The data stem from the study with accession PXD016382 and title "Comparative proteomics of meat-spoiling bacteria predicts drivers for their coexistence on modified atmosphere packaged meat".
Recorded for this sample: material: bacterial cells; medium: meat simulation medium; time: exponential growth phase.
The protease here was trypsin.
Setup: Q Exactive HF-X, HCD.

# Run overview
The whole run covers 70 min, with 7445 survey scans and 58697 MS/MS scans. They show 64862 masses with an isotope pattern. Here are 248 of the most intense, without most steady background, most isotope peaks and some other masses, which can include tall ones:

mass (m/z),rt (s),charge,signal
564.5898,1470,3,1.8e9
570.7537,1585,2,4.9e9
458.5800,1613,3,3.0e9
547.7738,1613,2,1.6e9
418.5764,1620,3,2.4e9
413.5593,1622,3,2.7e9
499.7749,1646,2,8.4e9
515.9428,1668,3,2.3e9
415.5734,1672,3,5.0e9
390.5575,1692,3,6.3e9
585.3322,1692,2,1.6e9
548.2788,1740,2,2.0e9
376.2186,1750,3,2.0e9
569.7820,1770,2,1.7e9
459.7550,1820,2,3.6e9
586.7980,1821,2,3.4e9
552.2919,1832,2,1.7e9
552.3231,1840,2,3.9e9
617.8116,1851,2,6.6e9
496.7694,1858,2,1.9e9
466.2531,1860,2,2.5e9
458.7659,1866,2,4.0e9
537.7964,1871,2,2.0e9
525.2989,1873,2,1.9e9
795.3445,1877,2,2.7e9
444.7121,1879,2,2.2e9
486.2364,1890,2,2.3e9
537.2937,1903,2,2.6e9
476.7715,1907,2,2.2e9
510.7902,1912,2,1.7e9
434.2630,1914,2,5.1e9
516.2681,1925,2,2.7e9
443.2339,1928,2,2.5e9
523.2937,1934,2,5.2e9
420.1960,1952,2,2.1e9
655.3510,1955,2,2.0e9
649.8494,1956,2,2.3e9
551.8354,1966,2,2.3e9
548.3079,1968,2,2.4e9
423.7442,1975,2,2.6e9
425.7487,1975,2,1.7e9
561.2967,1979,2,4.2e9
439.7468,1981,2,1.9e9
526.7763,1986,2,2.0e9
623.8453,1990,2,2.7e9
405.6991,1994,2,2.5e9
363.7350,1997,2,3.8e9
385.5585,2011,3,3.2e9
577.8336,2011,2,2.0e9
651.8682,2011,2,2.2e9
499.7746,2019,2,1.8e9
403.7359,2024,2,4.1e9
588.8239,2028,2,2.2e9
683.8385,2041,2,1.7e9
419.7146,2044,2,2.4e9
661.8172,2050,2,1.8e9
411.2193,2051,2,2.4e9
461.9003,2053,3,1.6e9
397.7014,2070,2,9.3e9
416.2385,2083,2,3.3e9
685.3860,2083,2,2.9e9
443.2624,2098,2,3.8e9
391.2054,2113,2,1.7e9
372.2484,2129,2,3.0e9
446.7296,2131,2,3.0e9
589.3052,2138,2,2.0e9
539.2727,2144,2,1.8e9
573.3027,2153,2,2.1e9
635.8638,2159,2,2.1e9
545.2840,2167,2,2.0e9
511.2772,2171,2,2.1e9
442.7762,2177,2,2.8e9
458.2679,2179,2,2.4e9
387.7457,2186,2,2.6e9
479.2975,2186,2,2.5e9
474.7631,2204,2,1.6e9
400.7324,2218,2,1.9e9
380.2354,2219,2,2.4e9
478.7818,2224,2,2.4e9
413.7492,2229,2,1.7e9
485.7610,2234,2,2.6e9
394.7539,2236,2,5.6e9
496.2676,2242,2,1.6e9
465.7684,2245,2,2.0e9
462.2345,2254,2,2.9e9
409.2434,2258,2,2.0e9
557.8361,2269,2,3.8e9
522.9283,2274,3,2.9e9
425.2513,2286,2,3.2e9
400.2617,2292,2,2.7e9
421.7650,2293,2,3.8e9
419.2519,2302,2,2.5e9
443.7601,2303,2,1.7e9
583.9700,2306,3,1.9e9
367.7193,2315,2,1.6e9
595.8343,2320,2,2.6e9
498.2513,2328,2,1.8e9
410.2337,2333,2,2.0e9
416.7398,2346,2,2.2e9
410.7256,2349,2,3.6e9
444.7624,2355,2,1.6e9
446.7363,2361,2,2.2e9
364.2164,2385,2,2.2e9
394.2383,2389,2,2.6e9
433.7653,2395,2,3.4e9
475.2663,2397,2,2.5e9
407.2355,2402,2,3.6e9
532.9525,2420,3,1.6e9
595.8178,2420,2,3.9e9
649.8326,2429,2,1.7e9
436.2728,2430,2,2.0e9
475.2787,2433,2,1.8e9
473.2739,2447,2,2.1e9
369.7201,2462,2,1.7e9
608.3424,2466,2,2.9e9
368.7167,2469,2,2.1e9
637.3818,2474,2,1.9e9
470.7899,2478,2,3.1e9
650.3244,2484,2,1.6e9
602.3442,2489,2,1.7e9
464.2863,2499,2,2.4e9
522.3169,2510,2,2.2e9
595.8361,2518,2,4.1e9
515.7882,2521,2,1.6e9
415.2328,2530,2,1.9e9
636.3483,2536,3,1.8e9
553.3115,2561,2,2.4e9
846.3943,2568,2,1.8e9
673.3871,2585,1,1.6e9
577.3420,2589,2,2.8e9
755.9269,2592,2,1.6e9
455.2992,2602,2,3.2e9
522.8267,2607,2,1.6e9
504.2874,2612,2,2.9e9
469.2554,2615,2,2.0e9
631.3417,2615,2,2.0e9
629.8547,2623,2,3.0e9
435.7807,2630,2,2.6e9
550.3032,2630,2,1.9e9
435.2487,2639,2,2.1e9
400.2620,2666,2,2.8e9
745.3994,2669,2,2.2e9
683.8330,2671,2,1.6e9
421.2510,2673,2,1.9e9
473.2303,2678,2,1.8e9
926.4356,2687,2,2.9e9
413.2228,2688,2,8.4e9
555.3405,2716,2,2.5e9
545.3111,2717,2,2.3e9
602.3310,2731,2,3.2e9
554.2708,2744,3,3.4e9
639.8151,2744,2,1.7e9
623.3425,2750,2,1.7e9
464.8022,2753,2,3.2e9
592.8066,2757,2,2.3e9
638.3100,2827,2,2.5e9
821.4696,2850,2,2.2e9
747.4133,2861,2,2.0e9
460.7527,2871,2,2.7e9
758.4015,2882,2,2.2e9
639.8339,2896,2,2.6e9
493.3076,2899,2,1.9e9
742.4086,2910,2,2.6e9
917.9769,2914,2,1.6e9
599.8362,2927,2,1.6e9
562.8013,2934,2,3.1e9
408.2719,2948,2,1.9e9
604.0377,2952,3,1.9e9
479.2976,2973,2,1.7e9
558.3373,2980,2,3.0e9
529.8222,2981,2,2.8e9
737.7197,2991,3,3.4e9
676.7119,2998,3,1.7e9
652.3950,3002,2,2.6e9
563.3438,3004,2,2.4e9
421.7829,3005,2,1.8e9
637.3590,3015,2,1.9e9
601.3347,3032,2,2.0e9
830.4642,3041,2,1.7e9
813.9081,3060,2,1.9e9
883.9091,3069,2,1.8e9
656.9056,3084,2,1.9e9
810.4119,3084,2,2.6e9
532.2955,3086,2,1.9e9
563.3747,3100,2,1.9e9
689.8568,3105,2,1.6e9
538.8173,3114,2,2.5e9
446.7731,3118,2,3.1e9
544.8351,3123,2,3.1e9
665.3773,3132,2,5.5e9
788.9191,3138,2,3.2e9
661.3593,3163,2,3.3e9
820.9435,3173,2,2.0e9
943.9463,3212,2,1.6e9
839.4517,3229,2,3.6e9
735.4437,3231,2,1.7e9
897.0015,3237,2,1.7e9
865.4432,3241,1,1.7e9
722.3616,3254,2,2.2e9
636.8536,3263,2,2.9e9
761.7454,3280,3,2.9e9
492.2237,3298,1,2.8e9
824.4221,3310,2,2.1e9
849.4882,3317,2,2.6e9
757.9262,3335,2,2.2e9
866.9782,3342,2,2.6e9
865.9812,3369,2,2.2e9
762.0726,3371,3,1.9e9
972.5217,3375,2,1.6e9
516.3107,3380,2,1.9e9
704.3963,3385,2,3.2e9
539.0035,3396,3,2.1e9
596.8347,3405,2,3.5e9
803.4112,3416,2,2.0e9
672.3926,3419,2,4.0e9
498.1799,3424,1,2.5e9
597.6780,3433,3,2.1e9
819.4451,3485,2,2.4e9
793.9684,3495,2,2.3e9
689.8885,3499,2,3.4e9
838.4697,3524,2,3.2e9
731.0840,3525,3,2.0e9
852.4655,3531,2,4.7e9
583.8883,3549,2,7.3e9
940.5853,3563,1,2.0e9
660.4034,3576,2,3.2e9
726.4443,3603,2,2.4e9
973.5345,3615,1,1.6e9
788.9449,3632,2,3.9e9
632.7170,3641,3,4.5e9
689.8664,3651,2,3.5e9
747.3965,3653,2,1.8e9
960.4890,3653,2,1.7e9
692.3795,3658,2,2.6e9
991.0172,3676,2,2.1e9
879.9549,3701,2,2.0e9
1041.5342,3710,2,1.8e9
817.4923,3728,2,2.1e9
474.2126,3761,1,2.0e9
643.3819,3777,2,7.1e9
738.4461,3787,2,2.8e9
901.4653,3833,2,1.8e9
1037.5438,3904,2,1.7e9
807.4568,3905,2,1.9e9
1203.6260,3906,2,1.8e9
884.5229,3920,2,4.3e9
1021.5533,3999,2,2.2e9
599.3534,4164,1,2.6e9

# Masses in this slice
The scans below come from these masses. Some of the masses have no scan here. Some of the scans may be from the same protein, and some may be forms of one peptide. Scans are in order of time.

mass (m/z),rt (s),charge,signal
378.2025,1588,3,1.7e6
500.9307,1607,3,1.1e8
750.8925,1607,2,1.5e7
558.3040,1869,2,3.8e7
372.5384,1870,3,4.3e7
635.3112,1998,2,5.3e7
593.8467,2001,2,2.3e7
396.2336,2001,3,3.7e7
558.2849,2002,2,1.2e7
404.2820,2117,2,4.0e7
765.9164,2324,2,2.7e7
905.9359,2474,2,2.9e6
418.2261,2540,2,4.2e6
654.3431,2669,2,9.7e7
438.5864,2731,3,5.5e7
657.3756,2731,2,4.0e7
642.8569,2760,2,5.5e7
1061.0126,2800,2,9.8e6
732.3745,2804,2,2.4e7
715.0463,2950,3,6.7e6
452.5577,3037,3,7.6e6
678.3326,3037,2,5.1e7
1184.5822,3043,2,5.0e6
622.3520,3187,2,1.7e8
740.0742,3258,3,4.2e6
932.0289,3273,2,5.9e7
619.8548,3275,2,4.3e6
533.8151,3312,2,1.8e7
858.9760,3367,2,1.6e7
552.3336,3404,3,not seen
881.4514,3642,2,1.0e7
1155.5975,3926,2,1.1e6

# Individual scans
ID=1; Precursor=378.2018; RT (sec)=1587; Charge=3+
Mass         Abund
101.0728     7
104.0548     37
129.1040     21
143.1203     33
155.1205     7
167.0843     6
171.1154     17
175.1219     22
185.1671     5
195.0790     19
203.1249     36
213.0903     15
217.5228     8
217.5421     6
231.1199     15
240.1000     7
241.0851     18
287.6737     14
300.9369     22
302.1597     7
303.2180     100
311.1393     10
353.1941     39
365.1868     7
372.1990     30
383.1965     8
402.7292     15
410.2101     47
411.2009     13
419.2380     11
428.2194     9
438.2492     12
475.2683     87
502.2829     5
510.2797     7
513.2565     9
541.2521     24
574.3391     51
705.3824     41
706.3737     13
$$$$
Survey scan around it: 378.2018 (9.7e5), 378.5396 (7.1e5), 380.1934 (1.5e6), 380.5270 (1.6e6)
Ion assignments:
101.07 a1+
104.05 imm M
143.12 internal AV-CO
171.12 internal AV
175.12 y1+
203.12 internal VM-CO
231.12 internal VM
240.10 b2-H2O+
241.09 b2-NH3+
287.67 y5++
302.16 internal AVM
303.22 y2+
311.14 b3-H2O+
353.19 y6++
372.20 precursor-H2O+++
402.73 y7++
410.21 b4-H2O+
428.22 b4+
438.25 y8++
475.27 y4+
541.25 b5-H2O+
574.34 y5+
705.38 y6+
Proposed sequence: QEAVMVGDKR, very high, 99%
From: Lipid II isoglutaminyl synthase (glutamine-hydrolyzing) subunit MurT (murT, A0A1D2LSK5)

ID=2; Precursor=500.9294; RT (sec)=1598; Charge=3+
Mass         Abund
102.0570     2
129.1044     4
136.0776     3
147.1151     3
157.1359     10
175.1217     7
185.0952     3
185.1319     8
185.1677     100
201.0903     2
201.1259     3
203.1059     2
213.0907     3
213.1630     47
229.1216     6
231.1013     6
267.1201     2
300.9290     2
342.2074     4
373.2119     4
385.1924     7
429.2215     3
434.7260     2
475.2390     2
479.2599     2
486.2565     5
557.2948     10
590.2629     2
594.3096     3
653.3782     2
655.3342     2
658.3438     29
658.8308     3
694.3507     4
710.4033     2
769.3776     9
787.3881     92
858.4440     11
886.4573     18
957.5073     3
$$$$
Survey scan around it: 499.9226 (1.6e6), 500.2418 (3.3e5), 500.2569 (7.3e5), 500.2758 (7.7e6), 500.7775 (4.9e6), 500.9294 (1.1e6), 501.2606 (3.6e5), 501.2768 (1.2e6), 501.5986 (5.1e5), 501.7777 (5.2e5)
Ion assignments:
102.06 imm E
129.10 y1-H2O+
147.12 y1+
157.14 a2+
185.13 b2+
373.21 y3+
479.26 y9++
594.31 y11++
658.83 y12++
694.35 y13++
858.44 y8+
957.51 y9+
Proposed sequence: IAETEVGANDKPEK, high, 90%
From: Peptidyl-prolyl cis-trans isomerase (CNY62_12200, A0A1D2KVU9)

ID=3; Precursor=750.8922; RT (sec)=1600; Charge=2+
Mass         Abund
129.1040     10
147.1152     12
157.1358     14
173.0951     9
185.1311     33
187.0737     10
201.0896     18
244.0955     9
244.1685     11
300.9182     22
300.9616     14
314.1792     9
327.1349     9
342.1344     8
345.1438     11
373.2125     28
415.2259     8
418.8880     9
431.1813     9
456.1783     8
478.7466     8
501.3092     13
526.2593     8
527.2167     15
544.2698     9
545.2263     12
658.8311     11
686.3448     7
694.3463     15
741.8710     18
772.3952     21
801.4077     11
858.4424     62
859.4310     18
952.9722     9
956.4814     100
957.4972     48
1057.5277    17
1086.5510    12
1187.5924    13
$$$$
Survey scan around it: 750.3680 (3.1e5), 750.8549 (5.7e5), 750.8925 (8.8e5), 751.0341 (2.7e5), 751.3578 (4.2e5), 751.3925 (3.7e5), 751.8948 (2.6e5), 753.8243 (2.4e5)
Same neutral mass as scan 2, in a different charge state and at about the same time. Shared peaks include that scan's b2+, y1+, y3+, y8+, y9+, y12++ and y13++.
Ion assignments:
129.10 y1-H2O+
147.12 y1+
157.14 a2+
173.10 internal AE-CO
185.13 b2+
201.09 internal AE
314.18 b3+
373.21 y3+
415.23 b4+
431.18 internal AETE
501.31 y4+
526.26 b5-H2O+
544.27 b5+
658.83 y12++
694.35 y13++
741.87 precursor-H2O++
801.41 y7+
858.44 y8+
957.50 y9+
1086.55 y10+
1187.59 y11+
Proposed sequence: IAETEVGANDKPEK, very high, 99%
From: Peptidyl-prolyl cis-trans isomerase (CNY62_12200, A0A1D2KVU9)

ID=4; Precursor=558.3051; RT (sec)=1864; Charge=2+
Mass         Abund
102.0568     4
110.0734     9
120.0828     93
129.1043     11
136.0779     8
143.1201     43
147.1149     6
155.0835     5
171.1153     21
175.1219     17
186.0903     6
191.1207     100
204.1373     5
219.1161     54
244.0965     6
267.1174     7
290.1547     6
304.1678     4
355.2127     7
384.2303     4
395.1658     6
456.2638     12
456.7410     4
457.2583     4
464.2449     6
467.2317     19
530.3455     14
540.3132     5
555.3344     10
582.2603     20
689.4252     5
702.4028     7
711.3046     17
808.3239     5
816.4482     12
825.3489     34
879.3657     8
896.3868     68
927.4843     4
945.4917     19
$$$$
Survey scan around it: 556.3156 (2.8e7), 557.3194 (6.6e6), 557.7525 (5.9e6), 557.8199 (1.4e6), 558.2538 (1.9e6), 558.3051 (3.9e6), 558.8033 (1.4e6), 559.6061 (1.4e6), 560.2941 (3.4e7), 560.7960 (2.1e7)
Ion assignments:
102.06 imm E
110.07 imm H
120.08 imm F
129.10 y1-H2O+
143.12 a2+
147.11 y1+
171.12 b2+
355.21 y3+
456.26 y4+
464.24 y8-H2O++
555.33 y5+
702.40 y6+
816.45 y7+
927.48 y8-H2O+
945.49 y8+
Proposed sequence: AVENFVTHAK, very high, 99%
From: Peptidyl-prolyl cis-trans isomerase (CNY62_12200, A0A1D2KVU9)
Probably mixed in: AFANEDYER, charge 2, m/z 557.75; its peaks: y1+ 175.12, b2+ 219.12, b3+ 290.15, y2+ 304.17, y3+ 467.23, y4+ 582.26, y5+ 711.30, y6+ 825.35, y7+ 896.39

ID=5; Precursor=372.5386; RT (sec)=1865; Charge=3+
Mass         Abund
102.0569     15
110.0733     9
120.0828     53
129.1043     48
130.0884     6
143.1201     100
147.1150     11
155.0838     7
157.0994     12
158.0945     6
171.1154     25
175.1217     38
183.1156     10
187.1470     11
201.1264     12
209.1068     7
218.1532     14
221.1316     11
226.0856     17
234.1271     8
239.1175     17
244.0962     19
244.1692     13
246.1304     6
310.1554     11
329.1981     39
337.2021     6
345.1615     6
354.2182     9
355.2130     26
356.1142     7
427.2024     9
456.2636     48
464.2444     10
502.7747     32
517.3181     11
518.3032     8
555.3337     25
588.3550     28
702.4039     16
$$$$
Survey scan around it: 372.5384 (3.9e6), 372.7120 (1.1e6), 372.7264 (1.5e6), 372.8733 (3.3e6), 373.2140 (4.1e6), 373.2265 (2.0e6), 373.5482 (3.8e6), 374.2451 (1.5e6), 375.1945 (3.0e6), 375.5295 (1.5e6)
Same neutral mass as scan 4, at another charge and at about the same time. The peaks in common include that scan's b2+, y1+, y3+, y4+, y5+ and y6+.
Ion assignments:
102.06 imm E
110.07 imm H
120.08 imm F
129.10 y1-H2O+
130.09 y1-NH3+
143.12 a2+
147.12 y1+
171.12 b2+
201.13 y2-NH3+
209.11 internal HA
218.15 y2+
226.09 internal EN-H2O
239.12 internal TH
244.10 internal EN
310.16 internal THA
337.20 y3-H2O+
355.21 y3+
456.26 y4+
464.24 y8-H2O++
555.33 y5+
702.40 y6+
Proposed sequence: AVENFVTHAK, very high, 99%
From: Peptidyl-prolyl cis-trans isomerase (CNY62_12200, A0A1D2KVU9)

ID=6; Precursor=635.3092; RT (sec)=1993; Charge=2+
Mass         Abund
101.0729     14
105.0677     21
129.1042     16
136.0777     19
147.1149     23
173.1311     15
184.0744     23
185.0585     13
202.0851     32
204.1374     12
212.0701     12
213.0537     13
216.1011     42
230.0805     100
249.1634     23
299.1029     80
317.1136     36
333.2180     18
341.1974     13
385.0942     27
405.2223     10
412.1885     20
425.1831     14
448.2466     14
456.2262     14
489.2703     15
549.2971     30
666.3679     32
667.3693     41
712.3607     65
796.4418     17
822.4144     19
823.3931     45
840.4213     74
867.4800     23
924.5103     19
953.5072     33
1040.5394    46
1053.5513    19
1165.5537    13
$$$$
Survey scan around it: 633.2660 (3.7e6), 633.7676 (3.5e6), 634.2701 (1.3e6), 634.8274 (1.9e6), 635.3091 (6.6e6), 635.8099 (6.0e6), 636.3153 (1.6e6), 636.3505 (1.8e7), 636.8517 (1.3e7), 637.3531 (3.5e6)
Ion assignments:
101.07 imm Q
129.10 y1-H2O+
136.08 imm Y
147.11 y1+
202.09 a2+
212.07 b2-H2O+
213.05 b2-NH3+
230.08 b2+
299.10 b3-H2O+
317.11 b3+
333.22 y3+
405.22 internal IQY
412.19 b4-H2O+
448.25 y4+
549.30 y5+
712.36 y6+
822.41 y7-H2O+
823.39 y7-NH3+
840.42 y7+
953.51 y8+
1040.54 y9+
Proposed sequence: NDSIQYTDSVK, very high, 99%
From: Peptidyl-prolyl cis-trans isomerase (CNY62_12200, A0A1D2KVU9)

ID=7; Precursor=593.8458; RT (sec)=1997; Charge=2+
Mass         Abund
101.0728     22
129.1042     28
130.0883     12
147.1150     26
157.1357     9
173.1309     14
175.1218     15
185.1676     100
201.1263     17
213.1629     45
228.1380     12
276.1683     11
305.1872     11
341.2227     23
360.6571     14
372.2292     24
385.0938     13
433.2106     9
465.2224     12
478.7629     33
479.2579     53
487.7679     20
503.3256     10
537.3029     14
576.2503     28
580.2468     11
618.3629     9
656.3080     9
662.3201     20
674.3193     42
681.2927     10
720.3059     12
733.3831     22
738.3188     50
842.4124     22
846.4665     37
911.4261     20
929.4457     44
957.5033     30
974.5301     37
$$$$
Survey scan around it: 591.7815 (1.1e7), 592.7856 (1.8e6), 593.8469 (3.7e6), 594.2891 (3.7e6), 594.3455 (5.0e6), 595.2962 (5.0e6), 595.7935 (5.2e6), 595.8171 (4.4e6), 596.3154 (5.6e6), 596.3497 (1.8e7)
Ion assignments:
101.07 imm Q
129.10 y1-H2O+
130.09 y1-NH3+
147.12 y1+
185.17 a2+
213.16 b2+
341.22 b3+
478.76 y8-H2O++
479.26 y8-NH3++
487.77 y8++
503.33 y4+
537.30 y9++
733.38 y6+
846.47 y7+
957.50 y8-NH3+
974.53 y8+
Proposed sequence: LVQLDDKVEK, very high, 99%
From: Peptidyl-prolyl cis-trans isomerase (CNY62_12200, A0A1D2KVU9)
Probably mixed in: LNDRVEDSIGTM[Oxidation]EER, charge 3, m/z 593.95; its peaks: y1+ 175.12, b2+ 228.14, y3+ 433.21, y4+ 580.25, y5+ 681.29, y6+ 738.32, b7+ 842.41, b8+ 929.45

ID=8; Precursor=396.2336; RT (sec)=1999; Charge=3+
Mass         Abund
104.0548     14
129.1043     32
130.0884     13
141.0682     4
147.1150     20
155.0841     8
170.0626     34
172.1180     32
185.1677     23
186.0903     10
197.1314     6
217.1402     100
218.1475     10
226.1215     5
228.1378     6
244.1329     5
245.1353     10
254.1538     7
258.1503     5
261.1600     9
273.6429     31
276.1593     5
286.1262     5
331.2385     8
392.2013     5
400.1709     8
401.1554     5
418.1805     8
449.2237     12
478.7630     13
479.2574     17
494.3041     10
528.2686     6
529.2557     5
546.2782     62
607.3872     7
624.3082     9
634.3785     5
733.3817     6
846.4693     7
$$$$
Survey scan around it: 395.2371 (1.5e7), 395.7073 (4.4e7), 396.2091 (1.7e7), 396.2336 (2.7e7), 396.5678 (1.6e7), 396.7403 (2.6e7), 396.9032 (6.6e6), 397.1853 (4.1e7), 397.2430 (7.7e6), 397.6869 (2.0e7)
Same neutral mass as scan 7, in a different charge state and at about the same time. The peaks in common include scan 7's y1+, y6+ and y7+.
Ion assignments:
130.09 y1-NH3+
147.12 y1+
185.17 a2+
276.16 y2+
478.76 y8-H2O++
479.26 y8-NH3++
733.38 y6+
846.47 y7+
Proposed sequence: LVQLDDKVEK, high, 90%
From: Peptidyl-prolyl cis-trans isomerase (CNY62_12200, A0A1D2KVU9)

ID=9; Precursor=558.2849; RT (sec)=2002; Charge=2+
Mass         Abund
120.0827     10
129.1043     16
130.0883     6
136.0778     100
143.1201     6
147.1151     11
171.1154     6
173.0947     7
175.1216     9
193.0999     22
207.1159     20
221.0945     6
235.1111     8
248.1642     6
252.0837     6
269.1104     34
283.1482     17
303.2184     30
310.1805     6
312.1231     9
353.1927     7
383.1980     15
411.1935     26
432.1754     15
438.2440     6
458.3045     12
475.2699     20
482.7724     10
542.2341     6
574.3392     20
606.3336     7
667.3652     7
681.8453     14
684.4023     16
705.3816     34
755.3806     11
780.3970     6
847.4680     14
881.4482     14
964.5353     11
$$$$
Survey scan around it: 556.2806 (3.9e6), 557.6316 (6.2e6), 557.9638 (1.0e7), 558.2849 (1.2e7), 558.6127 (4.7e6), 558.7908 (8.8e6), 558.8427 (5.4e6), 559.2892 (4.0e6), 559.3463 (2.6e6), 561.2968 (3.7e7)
Against scan 1, this peptide measures about 17.03 Da lighter. Recurring here: that scan's y1+, y2+, y4+, y5+, y6+, y6++ and y8++. Moved by the same mass: scan 1's b4+ to 411.19.
Ion assignments:
175.12 y1+
303.22 y2+
312.12 b3+
353.19 y6++
383.20 a4+
411.19 b4+
438.24 y8++
475.27 y4+
542.23 b5+
574.34 y5+
705.38 y6+
Proposed sequence: [Gln->pyro-Glu]-QEAVMVGDKR, high, 90%
From: Lipid II isoglutaminyl synthase (glutamine-hydrolyzing) subunit MurT (murT, A0A1D2LSK5)

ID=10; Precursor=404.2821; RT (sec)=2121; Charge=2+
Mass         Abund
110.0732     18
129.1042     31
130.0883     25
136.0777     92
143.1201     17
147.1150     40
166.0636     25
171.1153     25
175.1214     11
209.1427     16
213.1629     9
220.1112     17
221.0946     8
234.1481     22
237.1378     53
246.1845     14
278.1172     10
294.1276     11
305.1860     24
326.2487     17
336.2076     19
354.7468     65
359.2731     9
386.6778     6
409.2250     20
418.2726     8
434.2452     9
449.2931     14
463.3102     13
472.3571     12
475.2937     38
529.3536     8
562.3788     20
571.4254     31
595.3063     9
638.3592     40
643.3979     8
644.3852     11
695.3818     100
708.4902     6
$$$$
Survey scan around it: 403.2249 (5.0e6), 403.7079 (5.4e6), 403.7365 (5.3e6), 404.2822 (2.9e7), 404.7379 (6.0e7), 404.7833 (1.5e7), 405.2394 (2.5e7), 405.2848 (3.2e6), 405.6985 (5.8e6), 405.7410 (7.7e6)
Ion assignments:
110.07 imm H
129.10 y1-H2O+
130.09 y1-NH3+
147.12 y1+
209.14 a2+
237.14 b2+
246.18 y2+
326.25 internal VIL
336.21 b3+
354.75 y6++
359.27 y3+
449.29 b4+
463.31 internal HVIL
472.36 y4+
562.38 b5+
571.43 y5+
708.49 y6+
Proposed sequence: VHVILVK, very high, 99%
From: Lipid II isoglutaminyl synthase (glutamine-hydrolyzing) subunit MurT (murT, A0A1D2LSK5)

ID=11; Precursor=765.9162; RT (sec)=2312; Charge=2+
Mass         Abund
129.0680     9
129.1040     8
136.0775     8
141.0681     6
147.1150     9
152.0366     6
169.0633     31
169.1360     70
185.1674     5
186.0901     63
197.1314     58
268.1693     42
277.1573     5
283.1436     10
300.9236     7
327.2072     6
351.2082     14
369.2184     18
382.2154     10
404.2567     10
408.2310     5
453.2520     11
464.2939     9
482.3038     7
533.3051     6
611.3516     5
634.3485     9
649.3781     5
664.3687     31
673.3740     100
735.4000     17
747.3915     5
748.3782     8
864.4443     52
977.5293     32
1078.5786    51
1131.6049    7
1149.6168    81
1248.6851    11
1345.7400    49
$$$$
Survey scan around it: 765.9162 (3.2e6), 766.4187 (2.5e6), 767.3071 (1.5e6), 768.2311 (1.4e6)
Ion assignments:
129.10 y1-H2O+
147.12 y1+
169.06 b2-NH3+
169.14 internal PV-CO
186.09 b2+
197.13 internal PV
268.17 internal PVA
283.14 b3+
369.22 internal PVAT
382.22 b4+
404.26 y4+
453.25 b5+
482.30 internal PVATI
533.31 y5+
611.35 internal PVATIE
634.35 y6+
649.38 b7-H2O+
664.37 y13-H2O++
673.37 y13++
735.40 y7+
864.44 y8+
977.53 y9+
1078.58 y10+
1131.60 y11-H2O+
1149.62 y11+
1248.69 y12+
1345.74 y13+
Proposed sequence: GQPVATIETTEGTVK, very high, 99%
From: Peptidyl-prolyl cis-trans isomerase (CNY62_12200, A0A1D2KVU9)

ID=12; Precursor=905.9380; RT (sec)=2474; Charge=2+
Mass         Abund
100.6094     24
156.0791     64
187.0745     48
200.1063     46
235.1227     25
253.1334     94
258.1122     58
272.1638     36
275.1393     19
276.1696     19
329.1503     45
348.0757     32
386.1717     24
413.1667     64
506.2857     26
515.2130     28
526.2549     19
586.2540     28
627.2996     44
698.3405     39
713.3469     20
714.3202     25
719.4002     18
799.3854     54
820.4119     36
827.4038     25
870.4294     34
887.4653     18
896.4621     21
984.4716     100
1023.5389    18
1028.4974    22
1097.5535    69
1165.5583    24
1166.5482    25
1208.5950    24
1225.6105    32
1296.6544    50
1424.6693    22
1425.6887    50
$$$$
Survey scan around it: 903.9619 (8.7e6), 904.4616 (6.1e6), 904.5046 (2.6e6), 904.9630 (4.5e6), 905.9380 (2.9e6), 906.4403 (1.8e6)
Ion assignments:
156.08 y1+
187.07 b2+
200.11 internal AQ
235.12 y2-H2O+
253.13 y2+
258.11 b3+
329.15 internal EAQ
386.17 b4+
413.17 y3+
515.21 b5+
526.25 y4+
586.25 b6+
627.30 y5+
698.34 y6+
713.35 y13++
714.32 b7+
799.39 y7+
827.40 b8+
870.43 y8+
984.47 y9+
1097.55 y10+
1166.55 b12-H2O+
1208.60 y11-NH3+
1225.61 y11+
1296.65 y12+
1425.69 y13+
Proposed sequence: GEAQEAQINATATLC[Carbamidomethyl]PH, very high, 99%
From: Lipid II isoglutaminyl synthase (glutamine-hydrolyzing) subunit MurT (murT, A0A1D2LSK5)

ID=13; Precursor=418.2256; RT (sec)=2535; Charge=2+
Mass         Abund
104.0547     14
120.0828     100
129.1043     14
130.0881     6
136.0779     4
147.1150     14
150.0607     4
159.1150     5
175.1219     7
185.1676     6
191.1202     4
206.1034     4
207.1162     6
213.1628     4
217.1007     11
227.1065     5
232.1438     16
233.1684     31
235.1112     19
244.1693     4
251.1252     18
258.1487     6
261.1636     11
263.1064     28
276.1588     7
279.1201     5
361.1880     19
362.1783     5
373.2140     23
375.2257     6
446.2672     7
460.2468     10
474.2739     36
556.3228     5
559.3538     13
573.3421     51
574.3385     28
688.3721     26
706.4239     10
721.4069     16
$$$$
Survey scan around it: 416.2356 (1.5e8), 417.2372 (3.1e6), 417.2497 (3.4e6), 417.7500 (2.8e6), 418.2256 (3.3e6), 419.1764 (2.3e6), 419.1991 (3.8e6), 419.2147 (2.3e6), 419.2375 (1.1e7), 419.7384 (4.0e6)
Ion assignments:
120.08 imm F
175.12 y1+
185.17 internal VL-CO
213.16 internal VL
232.14 y2+
235.11 a2+
263.11 b2+
361.19 y3+
362.18 b3+
474.27 y4+
556.32 y5-NH3+
573.34 y5+
688.37 y6+
Proposed sequence: FDVLEGR, very high, 99%
From: Putative tautomerase (yrdN, A0A1D2KWA5)

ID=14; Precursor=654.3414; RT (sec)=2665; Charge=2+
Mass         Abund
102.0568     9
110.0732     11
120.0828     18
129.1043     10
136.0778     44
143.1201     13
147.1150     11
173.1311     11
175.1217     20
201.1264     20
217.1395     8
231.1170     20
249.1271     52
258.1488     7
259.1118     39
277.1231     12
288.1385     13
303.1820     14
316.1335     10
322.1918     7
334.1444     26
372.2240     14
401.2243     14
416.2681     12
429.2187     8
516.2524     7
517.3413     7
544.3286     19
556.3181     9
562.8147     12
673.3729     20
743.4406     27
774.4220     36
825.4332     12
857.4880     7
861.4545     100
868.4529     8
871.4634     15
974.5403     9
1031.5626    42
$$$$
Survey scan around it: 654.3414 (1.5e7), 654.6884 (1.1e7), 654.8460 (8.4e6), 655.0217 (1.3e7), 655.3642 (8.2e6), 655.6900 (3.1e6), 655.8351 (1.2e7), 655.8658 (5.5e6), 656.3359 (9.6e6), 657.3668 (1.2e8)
Ion assignments:
102.06 a1+
120.08 imm F
173.13 internal LS-CO
175.12 y1+
201.13 internal LS
249.13 a2+
258.15 internal GLS
259.11 b2-H2O+
277.12 b2+
303.18 y2+
316.13 b3-H2O+
334.14 b3+
416.27 y3+
429.22 b4-H2O+
516.25 b5-H2O+
544.33 y4+
673.37 y5+
774.42 y6+
861.45 y7+
974.54 y8+
1031.56 y9+
Proposed sequence: EFGLSTEQLQR, very high, 99%
From: Lipid II isoglutaminyl synthase (glutamine-hydrolyzing) subunit MurT (murT, A0A1D2LSK5)

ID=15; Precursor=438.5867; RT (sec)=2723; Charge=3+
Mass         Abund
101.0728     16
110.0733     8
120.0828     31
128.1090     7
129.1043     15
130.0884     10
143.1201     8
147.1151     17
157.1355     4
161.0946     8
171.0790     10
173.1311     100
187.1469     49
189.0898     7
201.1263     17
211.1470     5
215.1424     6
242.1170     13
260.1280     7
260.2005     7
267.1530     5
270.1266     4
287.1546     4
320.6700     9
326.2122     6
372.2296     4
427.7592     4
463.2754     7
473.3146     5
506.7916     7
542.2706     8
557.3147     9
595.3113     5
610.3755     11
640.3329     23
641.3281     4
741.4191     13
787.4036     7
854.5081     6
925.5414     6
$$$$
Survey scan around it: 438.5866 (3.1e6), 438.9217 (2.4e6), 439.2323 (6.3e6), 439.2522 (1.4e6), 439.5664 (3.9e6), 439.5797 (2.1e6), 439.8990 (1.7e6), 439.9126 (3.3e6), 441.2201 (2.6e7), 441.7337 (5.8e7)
Ion assignments:
110.07 imm H
129.10 y1-H2O+
130.09 y1-NH3+
147.12 y1+
161.09 internal TS-CO
171.08 internal TS-H2O
173.13 a2+
189.09 internal TS
201.13 b2+
242.12 internal TSA-H2O
260.13 internal TSA
260.20 y2+
427.76 y7++
463.28 y8++
473.31 y4+
506.79 y9++
557.31 y10++
610.38 y5+
741.42 y6+
854.51 y7+
925.54 y8+
Proposed sequence: TVTSALMHNVLK, very high, 99%
From: Lipid II isoglutaminyl synthase (glutamine-hydrolyzing) subunit MurT (murT, A0A1D2LSK5)

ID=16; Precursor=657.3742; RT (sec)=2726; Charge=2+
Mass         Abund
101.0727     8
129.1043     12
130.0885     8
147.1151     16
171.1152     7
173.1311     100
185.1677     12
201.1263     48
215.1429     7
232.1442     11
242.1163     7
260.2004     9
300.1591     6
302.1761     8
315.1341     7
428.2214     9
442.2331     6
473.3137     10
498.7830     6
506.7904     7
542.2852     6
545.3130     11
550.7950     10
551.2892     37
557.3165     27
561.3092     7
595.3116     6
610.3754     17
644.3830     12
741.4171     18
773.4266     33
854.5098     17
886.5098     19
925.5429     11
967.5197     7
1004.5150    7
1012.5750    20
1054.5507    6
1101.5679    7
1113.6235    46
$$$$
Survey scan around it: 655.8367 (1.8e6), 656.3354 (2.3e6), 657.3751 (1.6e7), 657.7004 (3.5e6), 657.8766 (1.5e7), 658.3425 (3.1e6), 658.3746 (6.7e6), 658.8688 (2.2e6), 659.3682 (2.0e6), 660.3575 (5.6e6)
The same neutral mass as scan 15, at another charge and at about the same time. The peaks in common include that scan's y2+, y4+, y5+, y6+, y7+, y8+, y9++ and y10++.
Ion assignments:
129.10 y1-H2O+
130.09 y1-NH3+
147.12 y1+
173.13 a2+
201.13 b2+
260.20 y2+
302.18 b3+
442.23 b5-H2O+
473.31 y4+
506.79 y9++
557.32 y10++
610.38 y5+
741.42 y6+
854.51 y7+
925.54 y8+
1012.58 y9+
1054.55 b10+
1113.62 y10+
Proposed sequence: TVTSALMHNVLK, very high, 99%
From: Lipid II isoglutaminyl synthase (glutamine-hydrolyzing) subunit MurT (murT, A0A1D2LSK5)
Probably mixed in: LGEQIEVEIQR, charge 2, m/z 657.37; its peaks: b2+ 171.12, b3+ 300.16, b4+ 428.22, y4+ 545.31, y5+ 644.38, y6+ 773.43, y7+ 886.51

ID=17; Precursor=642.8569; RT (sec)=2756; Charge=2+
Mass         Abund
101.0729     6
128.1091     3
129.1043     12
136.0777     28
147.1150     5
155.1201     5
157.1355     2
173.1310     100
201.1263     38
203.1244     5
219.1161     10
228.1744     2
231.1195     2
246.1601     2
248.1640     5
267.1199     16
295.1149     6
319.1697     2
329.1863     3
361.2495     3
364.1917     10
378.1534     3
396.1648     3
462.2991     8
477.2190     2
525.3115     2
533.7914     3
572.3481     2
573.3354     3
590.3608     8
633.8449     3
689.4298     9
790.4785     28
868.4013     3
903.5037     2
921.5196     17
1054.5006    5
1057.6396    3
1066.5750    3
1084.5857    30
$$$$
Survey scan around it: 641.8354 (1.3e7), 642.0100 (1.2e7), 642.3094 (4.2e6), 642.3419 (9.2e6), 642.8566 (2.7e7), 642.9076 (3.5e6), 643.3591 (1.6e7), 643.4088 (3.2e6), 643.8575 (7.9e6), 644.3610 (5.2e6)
Ion assignments:
101.07 imm Q
129.10 y1-H2O+
136.08 imm Y
147.12 y1+
173.13 a2+
201.13 b2+
248.16 y2+
267.12 internal YM-CO
295.11 internal YM
329.19 internal TVQ
361.25 y3+
364.19 b3+
378.15 internal YMT-H2O
396.16 internal YMT
462.30 y4+
477.22 b4-H2O+
533.79 y9-H2O++
572.35 y5-H2O+
573.34 y5-NH3+
590.36 y5+
633.84 precursor-H2O++
689.43 y6+
790.48 y7+
903.50 y8-H2O+
921.52 y8+
1066.58 y9-H2O+
1084.59 y9+
Proposed sequence: TVYMTVQTLTK, very high, 99%
From: Lipid II isoglutaminyl synthase (glutamine-hydrolyzing) subunit MurT (murT, A0A1D2LSK5)

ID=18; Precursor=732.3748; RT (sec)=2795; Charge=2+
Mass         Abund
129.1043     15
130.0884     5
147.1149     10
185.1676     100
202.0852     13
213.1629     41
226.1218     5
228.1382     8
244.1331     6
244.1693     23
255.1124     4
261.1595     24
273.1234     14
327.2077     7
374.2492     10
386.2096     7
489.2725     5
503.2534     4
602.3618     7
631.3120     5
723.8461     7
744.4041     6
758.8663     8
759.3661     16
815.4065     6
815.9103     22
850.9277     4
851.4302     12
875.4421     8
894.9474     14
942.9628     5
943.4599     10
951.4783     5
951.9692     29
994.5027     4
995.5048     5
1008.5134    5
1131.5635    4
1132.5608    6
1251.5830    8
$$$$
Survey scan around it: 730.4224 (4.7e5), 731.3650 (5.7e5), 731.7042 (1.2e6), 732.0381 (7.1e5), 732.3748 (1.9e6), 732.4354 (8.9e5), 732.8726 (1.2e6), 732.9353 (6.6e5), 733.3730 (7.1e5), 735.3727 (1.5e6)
Ion assignments:
129.10 y1-H2O+
130.09 y1-NH3+
147.11 y1+
185.17 a2+
213.16 b2+
244.17 y2+
255.11 internal QSG-H2O
273.12 internal QSG
386.21 internal IQSG
503.25 y5+
631.31 y6+
744.40 y7+
875.44 y8+
1251.58 y11+
Proposed sequence: VIDNFMIQSGDPK, very high, 99%
From: Peptidyl-prolyl cis-trans isomerase (CNY62_12200, A0A1D2KVU9)

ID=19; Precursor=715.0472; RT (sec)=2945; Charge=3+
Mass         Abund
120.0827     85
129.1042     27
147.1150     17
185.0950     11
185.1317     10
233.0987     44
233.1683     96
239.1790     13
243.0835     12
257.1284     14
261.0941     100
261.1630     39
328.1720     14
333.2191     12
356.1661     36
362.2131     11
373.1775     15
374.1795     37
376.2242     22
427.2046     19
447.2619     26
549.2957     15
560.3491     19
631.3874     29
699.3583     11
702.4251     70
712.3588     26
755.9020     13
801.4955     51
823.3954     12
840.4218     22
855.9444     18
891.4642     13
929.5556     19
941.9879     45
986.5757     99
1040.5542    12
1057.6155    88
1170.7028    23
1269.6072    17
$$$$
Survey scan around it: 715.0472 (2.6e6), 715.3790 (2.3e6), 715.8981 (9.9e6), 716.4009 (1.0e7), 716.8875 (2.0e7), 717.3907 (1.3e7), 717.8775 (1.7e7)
Compared with scan 6, the neutral mass is about 873.52 Da heavier. Shared peaks include scan 6's y1+, y3+, y5+, y6+ and y7+.
Ion assignments:
120.08 imm F
129.10 y1-H2O+
147.12 y1+
233.17 a2+
261.16 b2+
333.22 y3+
362.21 b3+
373.18 internal TAAE
549.30 y5+
699.36 y12++
712.36 y6+
755.90 y13++
823.40 y7-NH3+
840.42 y7+
855.94 y15++
891.46 y16++
941.99 y17++
1269.61 y11+
Proposed sequence: FLTAAEIKNDSIQYTDSVK, very high, 99%
From: Peptidyl-prolyl cis-trans isomerase (CNY62_12200, A0A1D2KVU9)
Probably mixed in: EMIAGQVAALATQK, charge 2, m/z 715.90; its peaks: b2+ 261.09, b3+ 374.18, y3+ 376.22, y4+ 447.26, y5+ 560.35, y6+ 631.39, y7+ 702.43, y8+ 801.50, y9+ 929.56, y10+ 986.58, y11+ 1057.62, y12+ 1170.70

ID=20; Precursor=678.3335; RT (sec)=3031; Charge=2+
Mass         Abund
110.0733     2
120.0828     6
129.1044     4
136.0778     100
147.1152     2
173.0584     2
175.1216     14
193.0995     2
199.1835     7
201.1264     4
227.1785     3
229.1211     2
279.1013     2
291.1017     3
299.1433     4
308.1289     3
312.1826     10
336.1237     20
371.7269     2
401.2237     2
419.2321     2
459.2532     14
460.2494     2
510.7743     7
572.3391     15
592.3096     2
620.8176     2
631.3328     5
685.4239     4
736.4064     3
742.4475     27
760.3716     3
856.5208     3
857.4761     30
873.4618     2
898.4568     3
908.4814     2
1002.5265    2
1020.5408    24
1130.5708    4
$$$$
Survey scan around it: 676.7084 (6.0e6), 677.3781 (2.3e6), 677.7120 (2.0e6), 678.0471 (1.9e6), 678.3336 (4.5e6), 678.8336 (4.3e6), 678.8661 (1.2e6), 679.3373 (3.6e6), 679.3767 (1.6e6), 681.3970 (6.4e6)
Ion assignments:
110.07 imm H
120.08 imm F
136.08 imm Y
173.06 b2+
175.12 y1+
199.18 internal LL-CO
227.18 internal LL
279.10 internal YD
308.13 a3+
312.18 y2+
336.12 b3+
371.73 y6++
459.25 y3+
510.77 y8++
572.34 y4+
592.31 y9++
620.82 y10++
685.42 y5+
742.45 y6+
857.48 y7+
1002.53 y8-H2O+
1020.54 y8+
Proposed sequence: DGYYDGLLFHR, very high, 99%
From: Peptidyl-prolyl cis-trans isomerase (CNY62_12200, A0A1D2KVU9)

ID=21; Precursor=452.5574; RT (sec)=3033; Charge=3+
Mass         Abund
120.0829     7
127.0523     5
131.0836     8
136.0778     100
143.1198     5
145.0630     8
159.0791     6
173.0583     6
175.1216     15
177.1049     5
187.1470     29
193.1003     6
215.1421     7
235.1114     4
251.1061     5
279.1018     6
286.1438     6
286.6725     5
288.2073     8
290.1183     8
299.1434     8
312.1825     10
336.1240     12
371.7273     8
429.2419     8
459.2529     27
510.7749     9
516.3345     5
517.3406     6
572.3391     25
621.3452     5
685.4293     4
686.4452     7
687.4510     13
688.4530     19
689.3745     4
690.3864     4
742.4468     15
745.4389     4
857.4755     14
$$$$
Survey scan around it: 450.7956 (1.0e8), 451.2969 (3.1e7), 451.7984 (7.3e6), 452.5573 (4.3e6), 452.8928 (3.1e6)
The same neutral mass as scan 20, at another charge and at about the same time. Shared peaks include scan 20's y2+, y3+, y4+, y5+, y6+, y6++, y7+ and y8++.
Ion assignments:
120.08 imm F
136.08 imm Y
145.06 a2+
173.06 b2+
175.12 y1+
251.11 internal YD-CO
279.10 internal YD
286.14 internal DGL
286.67 y4++
312.18 y2+
336.12 b3+
371.73 y6++
429.24 y7++
459.25 y3+
510.77 y8++
572.34 y4+
685.43 y5+
742.45 y6+
857.48 y7+
Proposed sequence: DGYYDGLLFHR, very high, 99%
From: Peptidyl-prolyl cis-trans isomerase (CNY62_12200, A0A1D2KVU9)

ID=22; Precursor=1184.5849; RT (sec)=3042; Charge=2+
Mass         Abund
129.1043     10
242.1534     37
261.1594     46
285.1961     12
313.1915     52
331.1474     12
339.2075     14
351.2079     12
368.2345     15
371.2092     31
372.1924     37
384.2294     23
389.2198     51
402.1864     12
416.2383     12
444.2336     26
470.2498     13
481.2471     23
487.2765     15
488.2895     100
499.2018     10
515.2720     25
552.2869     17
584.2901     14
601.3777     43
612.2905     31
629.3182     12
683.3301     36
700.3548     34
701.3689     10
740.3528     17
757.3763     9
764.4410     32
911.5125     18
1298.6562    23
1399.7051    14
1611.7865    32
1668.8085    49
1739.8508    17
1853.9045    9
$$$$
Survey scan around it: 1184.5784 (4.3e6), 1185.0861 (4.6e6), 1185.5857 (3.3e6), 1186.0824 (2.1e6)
Ion assignments:
129.10 y1-H2O+
242.15 b3+
261.16 y2+
285.20 a4+
313.19 b4+
371.21 y3-H2O+
372.19 y3-NH3+
389.22 y3+
416.24 a5+
444.23 b5+
487.28 a6+
488.29 y4+
515.27 b6+
552.29 internal QFYI
601.38 y5+
612.29 b7-NH3+
629.32 b7+
683.33 b8-NH3+
700.35 b8+
740.35 b9-NH3+
757.38 b9+
764.44 y6+
911.51 y7+
1298.66 y11+
1399.71 y12+
1611.79 y14+
1668.81 y15+
1739.85 y16+
1853.90 y17+
Proposed sequence: GALAMANAGPDTN[Deamidated]GSQFYIVQNK, high, 85%; alternatively GALAMANAGPDTNGSQ[Deamidated]FYIVQNK, very low, 5%
Too few site-determining ions to place the modification firmly.
From: Peptidyl-prolyl cis-trans isomerase (CNY62_12200, A0A1D2KVU9)

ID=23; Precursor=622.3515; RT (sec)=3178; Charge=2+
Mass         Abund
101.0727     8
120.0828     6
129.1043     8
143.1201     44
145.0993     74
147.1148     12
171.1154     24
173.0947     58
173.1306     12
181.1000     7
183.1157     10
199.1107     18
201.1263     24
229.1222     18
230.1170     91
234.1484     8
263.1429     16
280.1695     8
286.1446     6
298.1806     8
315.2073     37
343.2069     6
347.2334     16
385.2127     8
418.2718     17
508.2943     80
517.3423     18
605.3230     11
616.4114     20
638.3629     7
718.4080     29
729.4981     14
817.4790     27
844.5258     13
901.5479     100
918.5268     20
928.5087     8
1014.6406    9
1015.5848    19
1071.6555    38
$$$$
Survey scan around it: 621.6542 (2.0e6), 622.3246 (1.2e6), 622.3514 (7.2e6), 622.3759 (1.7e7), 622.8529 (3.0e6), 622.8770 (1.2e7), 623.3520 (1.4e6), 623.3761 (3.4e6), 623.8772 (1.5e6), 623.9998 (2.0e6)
Ion assignments:
129.10 y1-H2O+
147.11 y1+
201.13 a2+
229.12 b2+
234.15 y2+
298.18 a3+
347.23 y3+
508.29 y9++
605.32 y5+
718.41 y6+
817.48 y7+
918.53 y8+
1015.58 y9+
Proposed sequence: LDPTVLEEISK, very high, 99%
From: Lipid II isoglutaminyl synthase (glutamine-hydrolyzing) subunit MurT (murT, A0A1D2LSK5)
Probably mixed in: TAGIGDIVVATVK, charge 2, m/z 622.38; its peaks: b2+ 173.09, b3+ 230.12, y4+ 418.27, y5+ 517.34, y6+ 616.41, y7+ 729.50, y8+ 844.53, y9+ 901.55, y10+ 1014.64, y11+ 1071.66

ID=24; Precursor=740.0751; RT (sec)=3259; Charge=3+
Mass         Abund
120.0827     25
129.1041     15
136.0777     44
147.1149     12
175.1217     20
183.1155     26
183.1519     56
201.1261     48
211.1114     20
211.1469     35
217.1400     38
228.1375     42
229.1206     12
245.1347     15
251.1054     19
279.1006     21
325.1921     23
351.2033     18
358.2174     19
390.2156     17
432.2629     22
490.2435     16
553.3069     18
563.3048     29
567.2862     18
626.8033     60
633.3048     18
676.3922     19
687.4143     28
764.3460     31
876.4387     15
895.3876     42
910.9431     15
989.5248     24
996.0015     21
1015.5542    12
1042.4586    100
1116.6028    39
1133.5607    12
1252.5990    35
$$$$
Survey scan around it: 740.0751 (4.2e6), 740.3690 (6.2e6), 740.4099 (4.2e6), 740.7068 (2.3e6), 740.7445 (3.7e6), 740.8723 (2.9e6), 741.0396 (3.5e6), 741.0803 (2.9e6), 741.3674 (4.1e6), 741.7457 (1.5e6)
Ion assignments:
129.10 y1-H2O+
136.08 imm Y
147.11 y1+
217.14 a2+
245.13 b2+
325.19 internal PNL
687.41 y6+
876.44 b7+
989.52 b8+
1015.55 y9+
1116.60 y10+
Proposed sequence: MIEKYPNLITDNVLQEGIK, high, 90%
From: Endolytic murein transglycosylase (mltG, A0A1D2LB22)

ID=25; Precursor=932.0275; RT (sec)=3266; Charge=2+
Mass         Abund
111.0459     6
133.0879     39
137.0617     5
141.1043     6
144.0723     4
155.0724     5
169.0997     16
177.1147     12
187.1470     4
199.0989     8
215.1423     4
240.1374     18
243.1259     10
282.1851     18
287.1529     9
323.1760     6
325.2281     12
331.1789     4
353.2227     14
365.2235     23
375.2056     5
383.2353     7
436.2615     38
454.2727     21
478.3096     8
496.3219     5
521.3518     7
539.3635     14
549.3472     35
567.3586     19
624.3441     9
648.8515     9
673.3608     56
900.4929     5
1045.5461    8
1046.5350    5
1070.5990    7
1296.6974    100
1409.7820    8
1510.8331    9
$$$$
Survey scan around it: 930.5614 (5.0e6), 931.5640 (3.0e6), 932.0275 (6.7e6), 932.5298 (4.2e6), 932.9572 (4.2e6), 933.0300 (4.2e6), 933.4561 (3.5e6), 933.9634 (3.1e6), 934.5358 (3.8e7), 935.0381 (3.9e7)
Ion assignments:
141.10 a2+
169.10 b2+
187.15 internal LT-CO
215.14 internal LT
240.14 b3+
282.19 internal PAL
325.23 a4+
353.22 b4+
383.24 internal PALT
436.26 b5-H2O+
454.27 b5+
496.32 internal PALTI
539.36 a6+
549.35 b6-H2O+
567.36 b6+
624.34 internal PEGLNI
648.85 y12++
673.36 y6+
900.49 y8+
1070.60 y10+
1296.70 y12+
1409.78 y13+
1510.83 y14+
Proposed sequence: APALTIPEGLNIPQTAEK, high, 90%
From: Endolytic murein transglycosylase (mltG, A0A1D2LB22)

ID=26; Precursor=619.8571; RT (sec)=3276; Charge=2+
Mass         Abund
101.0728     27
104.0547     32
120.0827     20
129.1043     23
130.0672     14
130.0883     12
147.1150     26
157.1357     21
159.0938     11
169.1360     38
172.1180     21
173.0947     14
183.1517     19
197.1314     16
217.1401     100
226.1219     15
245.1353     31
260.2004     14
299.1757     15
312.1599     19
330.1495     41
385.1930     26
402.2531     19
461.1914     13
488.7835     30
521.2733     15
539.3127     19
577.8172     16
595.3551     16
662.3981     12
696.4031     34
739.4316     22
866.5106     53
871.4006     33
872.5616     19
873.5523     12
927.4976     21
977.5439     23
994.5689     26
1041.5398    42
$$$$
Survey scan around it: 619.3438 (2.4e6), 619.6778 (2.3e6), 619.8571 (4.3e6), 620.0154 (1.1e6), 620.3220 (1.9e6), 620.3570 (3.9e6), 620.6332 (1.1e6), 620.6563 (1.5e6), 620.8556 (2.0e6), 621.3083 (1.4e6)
Ion assignments:
101.07 imm Q
104.05 imm M
120.08 imm F
129.10 y1-H2O+
130.09 y1-NH3+
147.12 y1+
217.14 a2+
245.14 b2+
260.20 y2+
299.18 internal LQG
488.78 y9-H2O++
595.36 y5+
696.40 y6+
866.51 y8+
977.54 y9-NH3+
994.57 y9+
Proposed sequence: MLQGITSTFLK, very high, 99%
From: Lipid II isoglutaminyl synthase (glutamine-hydrolyzing) subunit MurT (murT, A0A1D2LSK5)

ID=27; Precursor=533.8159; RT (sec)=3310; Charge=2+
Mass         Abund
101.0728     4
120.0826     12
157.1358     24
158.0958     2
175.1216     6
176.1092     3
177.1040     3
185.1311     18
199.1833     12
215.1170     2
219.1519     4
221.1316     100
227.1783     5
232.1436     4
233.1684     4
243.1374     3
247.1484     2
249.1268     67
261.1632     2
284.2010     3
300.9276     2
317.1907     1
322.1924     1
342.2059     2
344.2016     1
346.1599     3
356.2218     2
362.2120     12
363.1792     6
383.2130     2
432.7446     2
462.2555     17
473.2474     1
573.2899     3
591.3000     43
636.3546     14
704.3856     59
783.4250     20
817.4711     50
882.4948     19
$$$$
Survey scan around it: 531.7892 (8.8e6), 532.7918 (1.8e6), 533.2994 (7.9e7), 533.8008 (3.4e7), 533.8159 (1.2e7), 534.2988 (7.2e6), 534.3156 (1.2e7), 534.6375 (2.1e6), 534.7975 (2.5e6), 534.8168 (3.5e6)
Ion assignments:
120.08 imm F
157.14 a2+
158.10 y1-NH3+
175.12 y1+
185.13 b2+
284.20 b3+
322.19 y2+
383.21 y6-H2O++
432.74 y7-H2O++
636.35 y5+
783.43 y6+
882.49 y7+
Proposed sequence: AIVFTNVFR, very high, 99%
From: Lipid II isoglutaminyl synthase (glutamine-hydrolyzing) subunit MurT (murT, A0A1D2LSK5)

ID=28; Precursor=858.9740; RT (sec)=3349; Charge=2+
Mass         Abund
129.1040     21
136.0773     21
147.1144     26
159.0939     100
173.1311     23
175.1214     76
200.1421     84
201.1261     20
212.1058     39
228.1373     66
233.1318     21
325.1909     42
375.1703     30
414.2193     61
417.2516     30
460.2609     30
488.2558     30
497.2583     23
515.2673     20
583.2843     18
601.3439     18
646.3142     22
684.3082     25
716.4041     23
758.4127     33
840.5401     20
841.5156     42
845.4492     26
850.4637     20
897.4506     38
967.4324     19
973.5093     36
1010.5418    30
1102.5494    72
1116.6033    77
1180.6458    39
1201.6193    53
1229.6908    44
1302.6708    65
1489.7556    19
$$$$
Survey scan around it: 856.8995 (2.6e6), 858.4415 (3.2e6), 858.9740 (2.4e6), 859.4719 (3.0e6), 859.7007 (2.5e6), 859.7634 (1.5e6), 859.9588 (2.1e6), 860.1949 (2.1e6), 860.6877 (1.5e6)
Against scan 24, this peptide measures about 501.27 Da lighter. Recurring here: scan 24's y1+ and y10+. Shifted by that mass: that scan's b7+ to 375.17 (b3+ here), b8+ to 488.26 (b4+ here).
Ion assignments:
129.10 y1-H2O+
136.08 imm Y
147.11 y1+
233.13 a2+
375.17 b3+
460.26 a4+
488.26 b4+
601.34 b5+
850.46 precursor-NH3++
1116.60 y10+
1229.69 y11+
Proposed sequence: YPNLITDNVLQEGIK, high, 90%
From: Endolytic murein transglycosylase (mltG, A0A1D2LB22)

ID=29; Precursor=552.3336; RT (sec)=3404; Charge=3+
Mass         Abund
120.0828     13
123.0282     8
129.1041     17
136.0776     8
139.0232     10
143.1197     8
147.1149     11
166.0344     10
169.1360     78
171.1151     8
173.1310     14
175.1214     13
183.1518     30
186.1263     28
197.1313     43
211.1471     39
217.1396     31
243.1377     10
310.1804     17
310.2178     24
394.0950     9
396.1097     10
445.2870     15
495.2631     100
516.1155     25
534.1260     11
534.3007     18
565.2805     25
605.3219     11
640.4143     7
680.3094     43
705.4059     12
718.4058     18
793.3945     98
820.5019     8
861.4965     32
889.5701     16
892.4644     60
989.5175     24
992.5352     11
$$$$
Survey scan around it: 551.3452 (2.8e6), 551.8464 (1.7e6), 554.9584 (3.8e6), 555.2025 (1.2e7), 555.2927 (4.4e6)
Against scan 23, the neutral mass is about 411.29 Da heavier. The peaks in common include that scan's y1+, y5+ and y6+. Shifted by that mass: that scan's b2+ to 640.41 (b6+ here).
Ion assignments:
129.10 y1-H2O+
143.12 a2+
147.11 y1+
171.12 b2+
605.32 y5+
640.41 b6+
718.41 y6+
820.50 b8-H2O+
Proposed sequence: VALKLDPTVLEEISK, high, 90%
From: Lipid II isoglutaminyl synthase (glutamine-hydrolyzing) subunit MurT (murT, A0A1D2LSK5)

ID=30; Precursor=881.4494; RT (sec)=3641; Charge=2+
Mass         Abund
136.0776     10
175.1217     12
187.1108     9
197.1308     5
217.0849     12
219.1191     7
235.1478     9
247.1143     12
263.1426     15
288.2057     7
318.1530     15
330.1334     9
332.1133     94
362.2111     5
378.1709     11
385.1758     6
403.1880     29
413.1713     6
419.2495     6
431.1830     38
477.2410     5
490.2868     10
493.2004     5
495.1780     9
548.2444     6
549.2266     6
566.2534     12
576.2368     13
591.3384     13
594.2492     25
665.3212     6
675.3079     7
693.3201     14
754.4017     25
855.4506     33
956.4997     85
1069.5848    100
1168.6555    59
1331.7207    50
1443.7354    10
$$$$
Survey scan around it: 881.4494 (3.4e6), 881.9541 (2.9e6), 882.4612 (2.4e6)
Ion assignments:
136.08 imm Y
175.12 y1+
217.08 b2+
235.15 internal VY-CO
263.14 internal VY
288.21 y2+
330.13 internal DDV
332.11 b3+
362.21 internal VYV
378.17 internal DVY
403.19 a4+
413.17 b4-H2O+
419.25 y3+
431.18 b4+
477.24 internal DVYV
490.29 y4+
493.20 internal DDVY
566.25 a5+
576.24 b5-H2O+
591.34 y5+
594.25 b5+
665.32 a6+
675.31 b6-H2O+
693.32 b6+
754.40 y6+
855.45 y7+
956.50 y8+
1069.58 y9+
1168.66 y10+
1331.72 y11+
Proposed sequence: TDDVYVLTTYTAMLR, very high, 99%
From: Lipid II isoglutaminyl synthase (glutamine-hydrolyzing) subunit MurT (murT, A0A1D2LSK5)

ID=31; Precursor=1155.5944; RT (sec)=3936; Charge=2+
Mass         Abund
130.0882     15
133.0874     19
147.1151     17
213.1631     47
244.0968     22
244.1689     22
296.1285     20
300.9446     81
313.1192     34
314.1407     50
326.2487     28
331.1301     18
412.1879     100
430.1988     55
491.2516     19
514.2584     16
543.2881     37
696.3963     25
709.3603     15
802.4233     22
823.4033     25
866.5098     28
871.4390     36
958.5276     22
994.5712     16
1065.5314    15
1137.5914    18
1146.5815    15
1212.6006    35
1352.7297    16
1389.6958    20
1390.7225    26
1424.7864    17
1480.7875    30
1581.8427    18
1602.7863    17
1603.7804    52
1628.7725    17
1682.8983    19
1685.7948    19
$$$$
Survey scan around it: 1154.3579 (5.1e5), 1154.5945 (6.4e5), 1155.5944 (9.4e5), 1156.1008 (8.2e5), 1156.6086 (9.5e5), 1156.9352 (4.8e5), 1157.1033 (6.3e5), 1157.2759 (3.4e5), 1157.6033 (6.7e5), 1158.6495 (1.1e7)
Compared with scan 26, this peptide measures about 1071.47 Da heavier. Shared peaks include scan 26's y1+, y6+, y8+ and y9+.
Ion assignments:
130.09 y1-NH3+
147.12 y1+
296.13 b3-H2O+
314.14 b3+
514.26 b5+
696.40 y6+
866.51 y8+
994.57 y9+
1146.58 precursor-H2O++
1352.73 y12+
1480.79 y14+
1581.84 y15+
1682.90 y16+
Proposed sequence: PDTISNTTGANMLQGITSTFLK, high, 90%
From: Lipid II isoglutaminyl synthase (glutamine-hydrolyzing) subunit MurT (murT, A0A1D2LSK5)

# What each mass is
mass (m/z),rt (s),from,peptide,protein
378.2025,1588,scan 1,QEAVMVGDKR,murT
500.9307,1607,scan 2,IAETEVGANDKPEK,Peptidyl-prolyl cis-trans isomerase (A0A1D2KVU9)
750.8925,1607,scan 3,IAETEVGANDKPEK,Peptidyl-prolyl cis-trans isomerase (A0A1D2KVU9)
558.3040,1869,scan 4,AVENFVTHAK,Peptidyl-prolyl cis-trans isomerase (A0A1D2KVU9)
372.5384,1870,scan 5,AVENFVTHAK,Peptidyl-prolyl cis-trans isomerase (A0A1D2KVU9)
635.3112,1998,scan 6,NDSIQYTDSVK,Peptidyl-prolyl cis-trans isomerase (A0A1D2KVU9)
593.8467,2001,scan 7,LVQLDDKVEK,Peptidyl-prolyl cis-trans isomerase (A0A1D2KVU9)
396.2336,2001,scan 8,LVQLDDKVEK,Peptidyl-prolyl cis-trans isomerase (A0A1D2KVU9)
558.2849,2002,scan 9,[Gln->pyro-Glu]-QEAVMVGDKR,murT
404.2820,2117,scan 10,VHVILVK,murT
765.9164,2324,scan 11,GQPVATIETTEGTVK,Peptidyl-prolyl cis-trans isomerase (A0A1D2KVU9)
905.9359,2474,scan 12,GEAQEAQINATATLC[Carbamidomethyl]PH,murT
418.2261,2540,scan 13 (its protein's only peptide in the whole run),FDVLEGR,yrdN (rests on one peptide)
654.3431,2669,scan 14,EFGLSTEQLQR,murT
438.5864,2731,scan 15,TVTSALMHNVLK,murT
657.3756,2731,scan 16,TVTSALMHNVLK,murT
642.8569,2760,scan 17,TVYMTVQTLTK,murT
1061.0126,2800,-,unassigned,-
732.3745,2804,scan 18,VIDNFMIQSGDPK,Peptidyl-prolyl cis-trans isomerase (A0A1D2KVU9)
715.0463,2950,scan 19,FLTAAEIKNDSIQYTDSVK,Peptidyl-prolyl cis-trans isomerase (A0A1D2KVU9)
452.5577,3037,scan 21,DGYYDGLLFHR,Peptidyl-prolyl cis-trans isomerase (A0A1D2KVU9)
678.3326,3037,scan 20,DGYYDGLLFHR,Peptidyl-prolyl cis-trans isomerase (A0A1D2KVU9)
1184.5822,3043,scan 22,GALAMANAGPDTN[Deamidated]GSQFYIVQNK (site uncertain),Peptidyl-prolyl cis-trans isomerase (A0A1D2KVU9)
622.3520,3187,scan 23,LDPTVLEEISK,murT
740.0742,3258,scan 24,MIEKYPNLITDNVLQEGIK,mltG
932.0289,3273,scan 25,APALTIPEGLNIPQTAEK,mltG
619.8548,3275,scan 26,MLQGITSTFLK,murT
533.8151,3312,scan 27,AIVFTNVFR,murT
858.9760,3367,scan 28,YPNLITDNVLQEGIK,mltG
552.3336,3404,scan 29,VALKLDPTVLEEISK,murT
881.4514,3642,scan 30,TDDVYVLTTYTAMLR,murT
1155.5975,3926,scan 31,PDTISNTTGANMLQGITSTFLK,murT

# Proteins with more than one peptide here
- Scans 1, 9, 10, 12, 14, 15, 16, 17, 23, 26, 27, 29, 30 and 31: 12 peptides of Lipid II isoglutaminyl synthase (glutamine-hydrolyzing) subunit MurT (murT, A0A1D2LSK5). These scans cover residues 14-24, 33-47, 61-72, 76-97, 129-137, 193-209, 285-295, 307-323 and 419-433 of its 448 residues.
- Scans 2, 3, 4, 5, 6, 7, 8, 11, 18, 19, 20, 21 and 22: 9 peptides of Peptidyl-prolyl cis-trans isomerase (CNY62_12200, A0A1D2KVU9). These scans cover residues 48-72, 83-116, 143-184 and 216-229 of its 240 residues.
- Scans 24, 25 and 28: 3 peptides of Endolytic murein transglycosylase (mltG, A0A1D2LB22). These scans cover residues 117-134 and 159-177 of its 356 residues.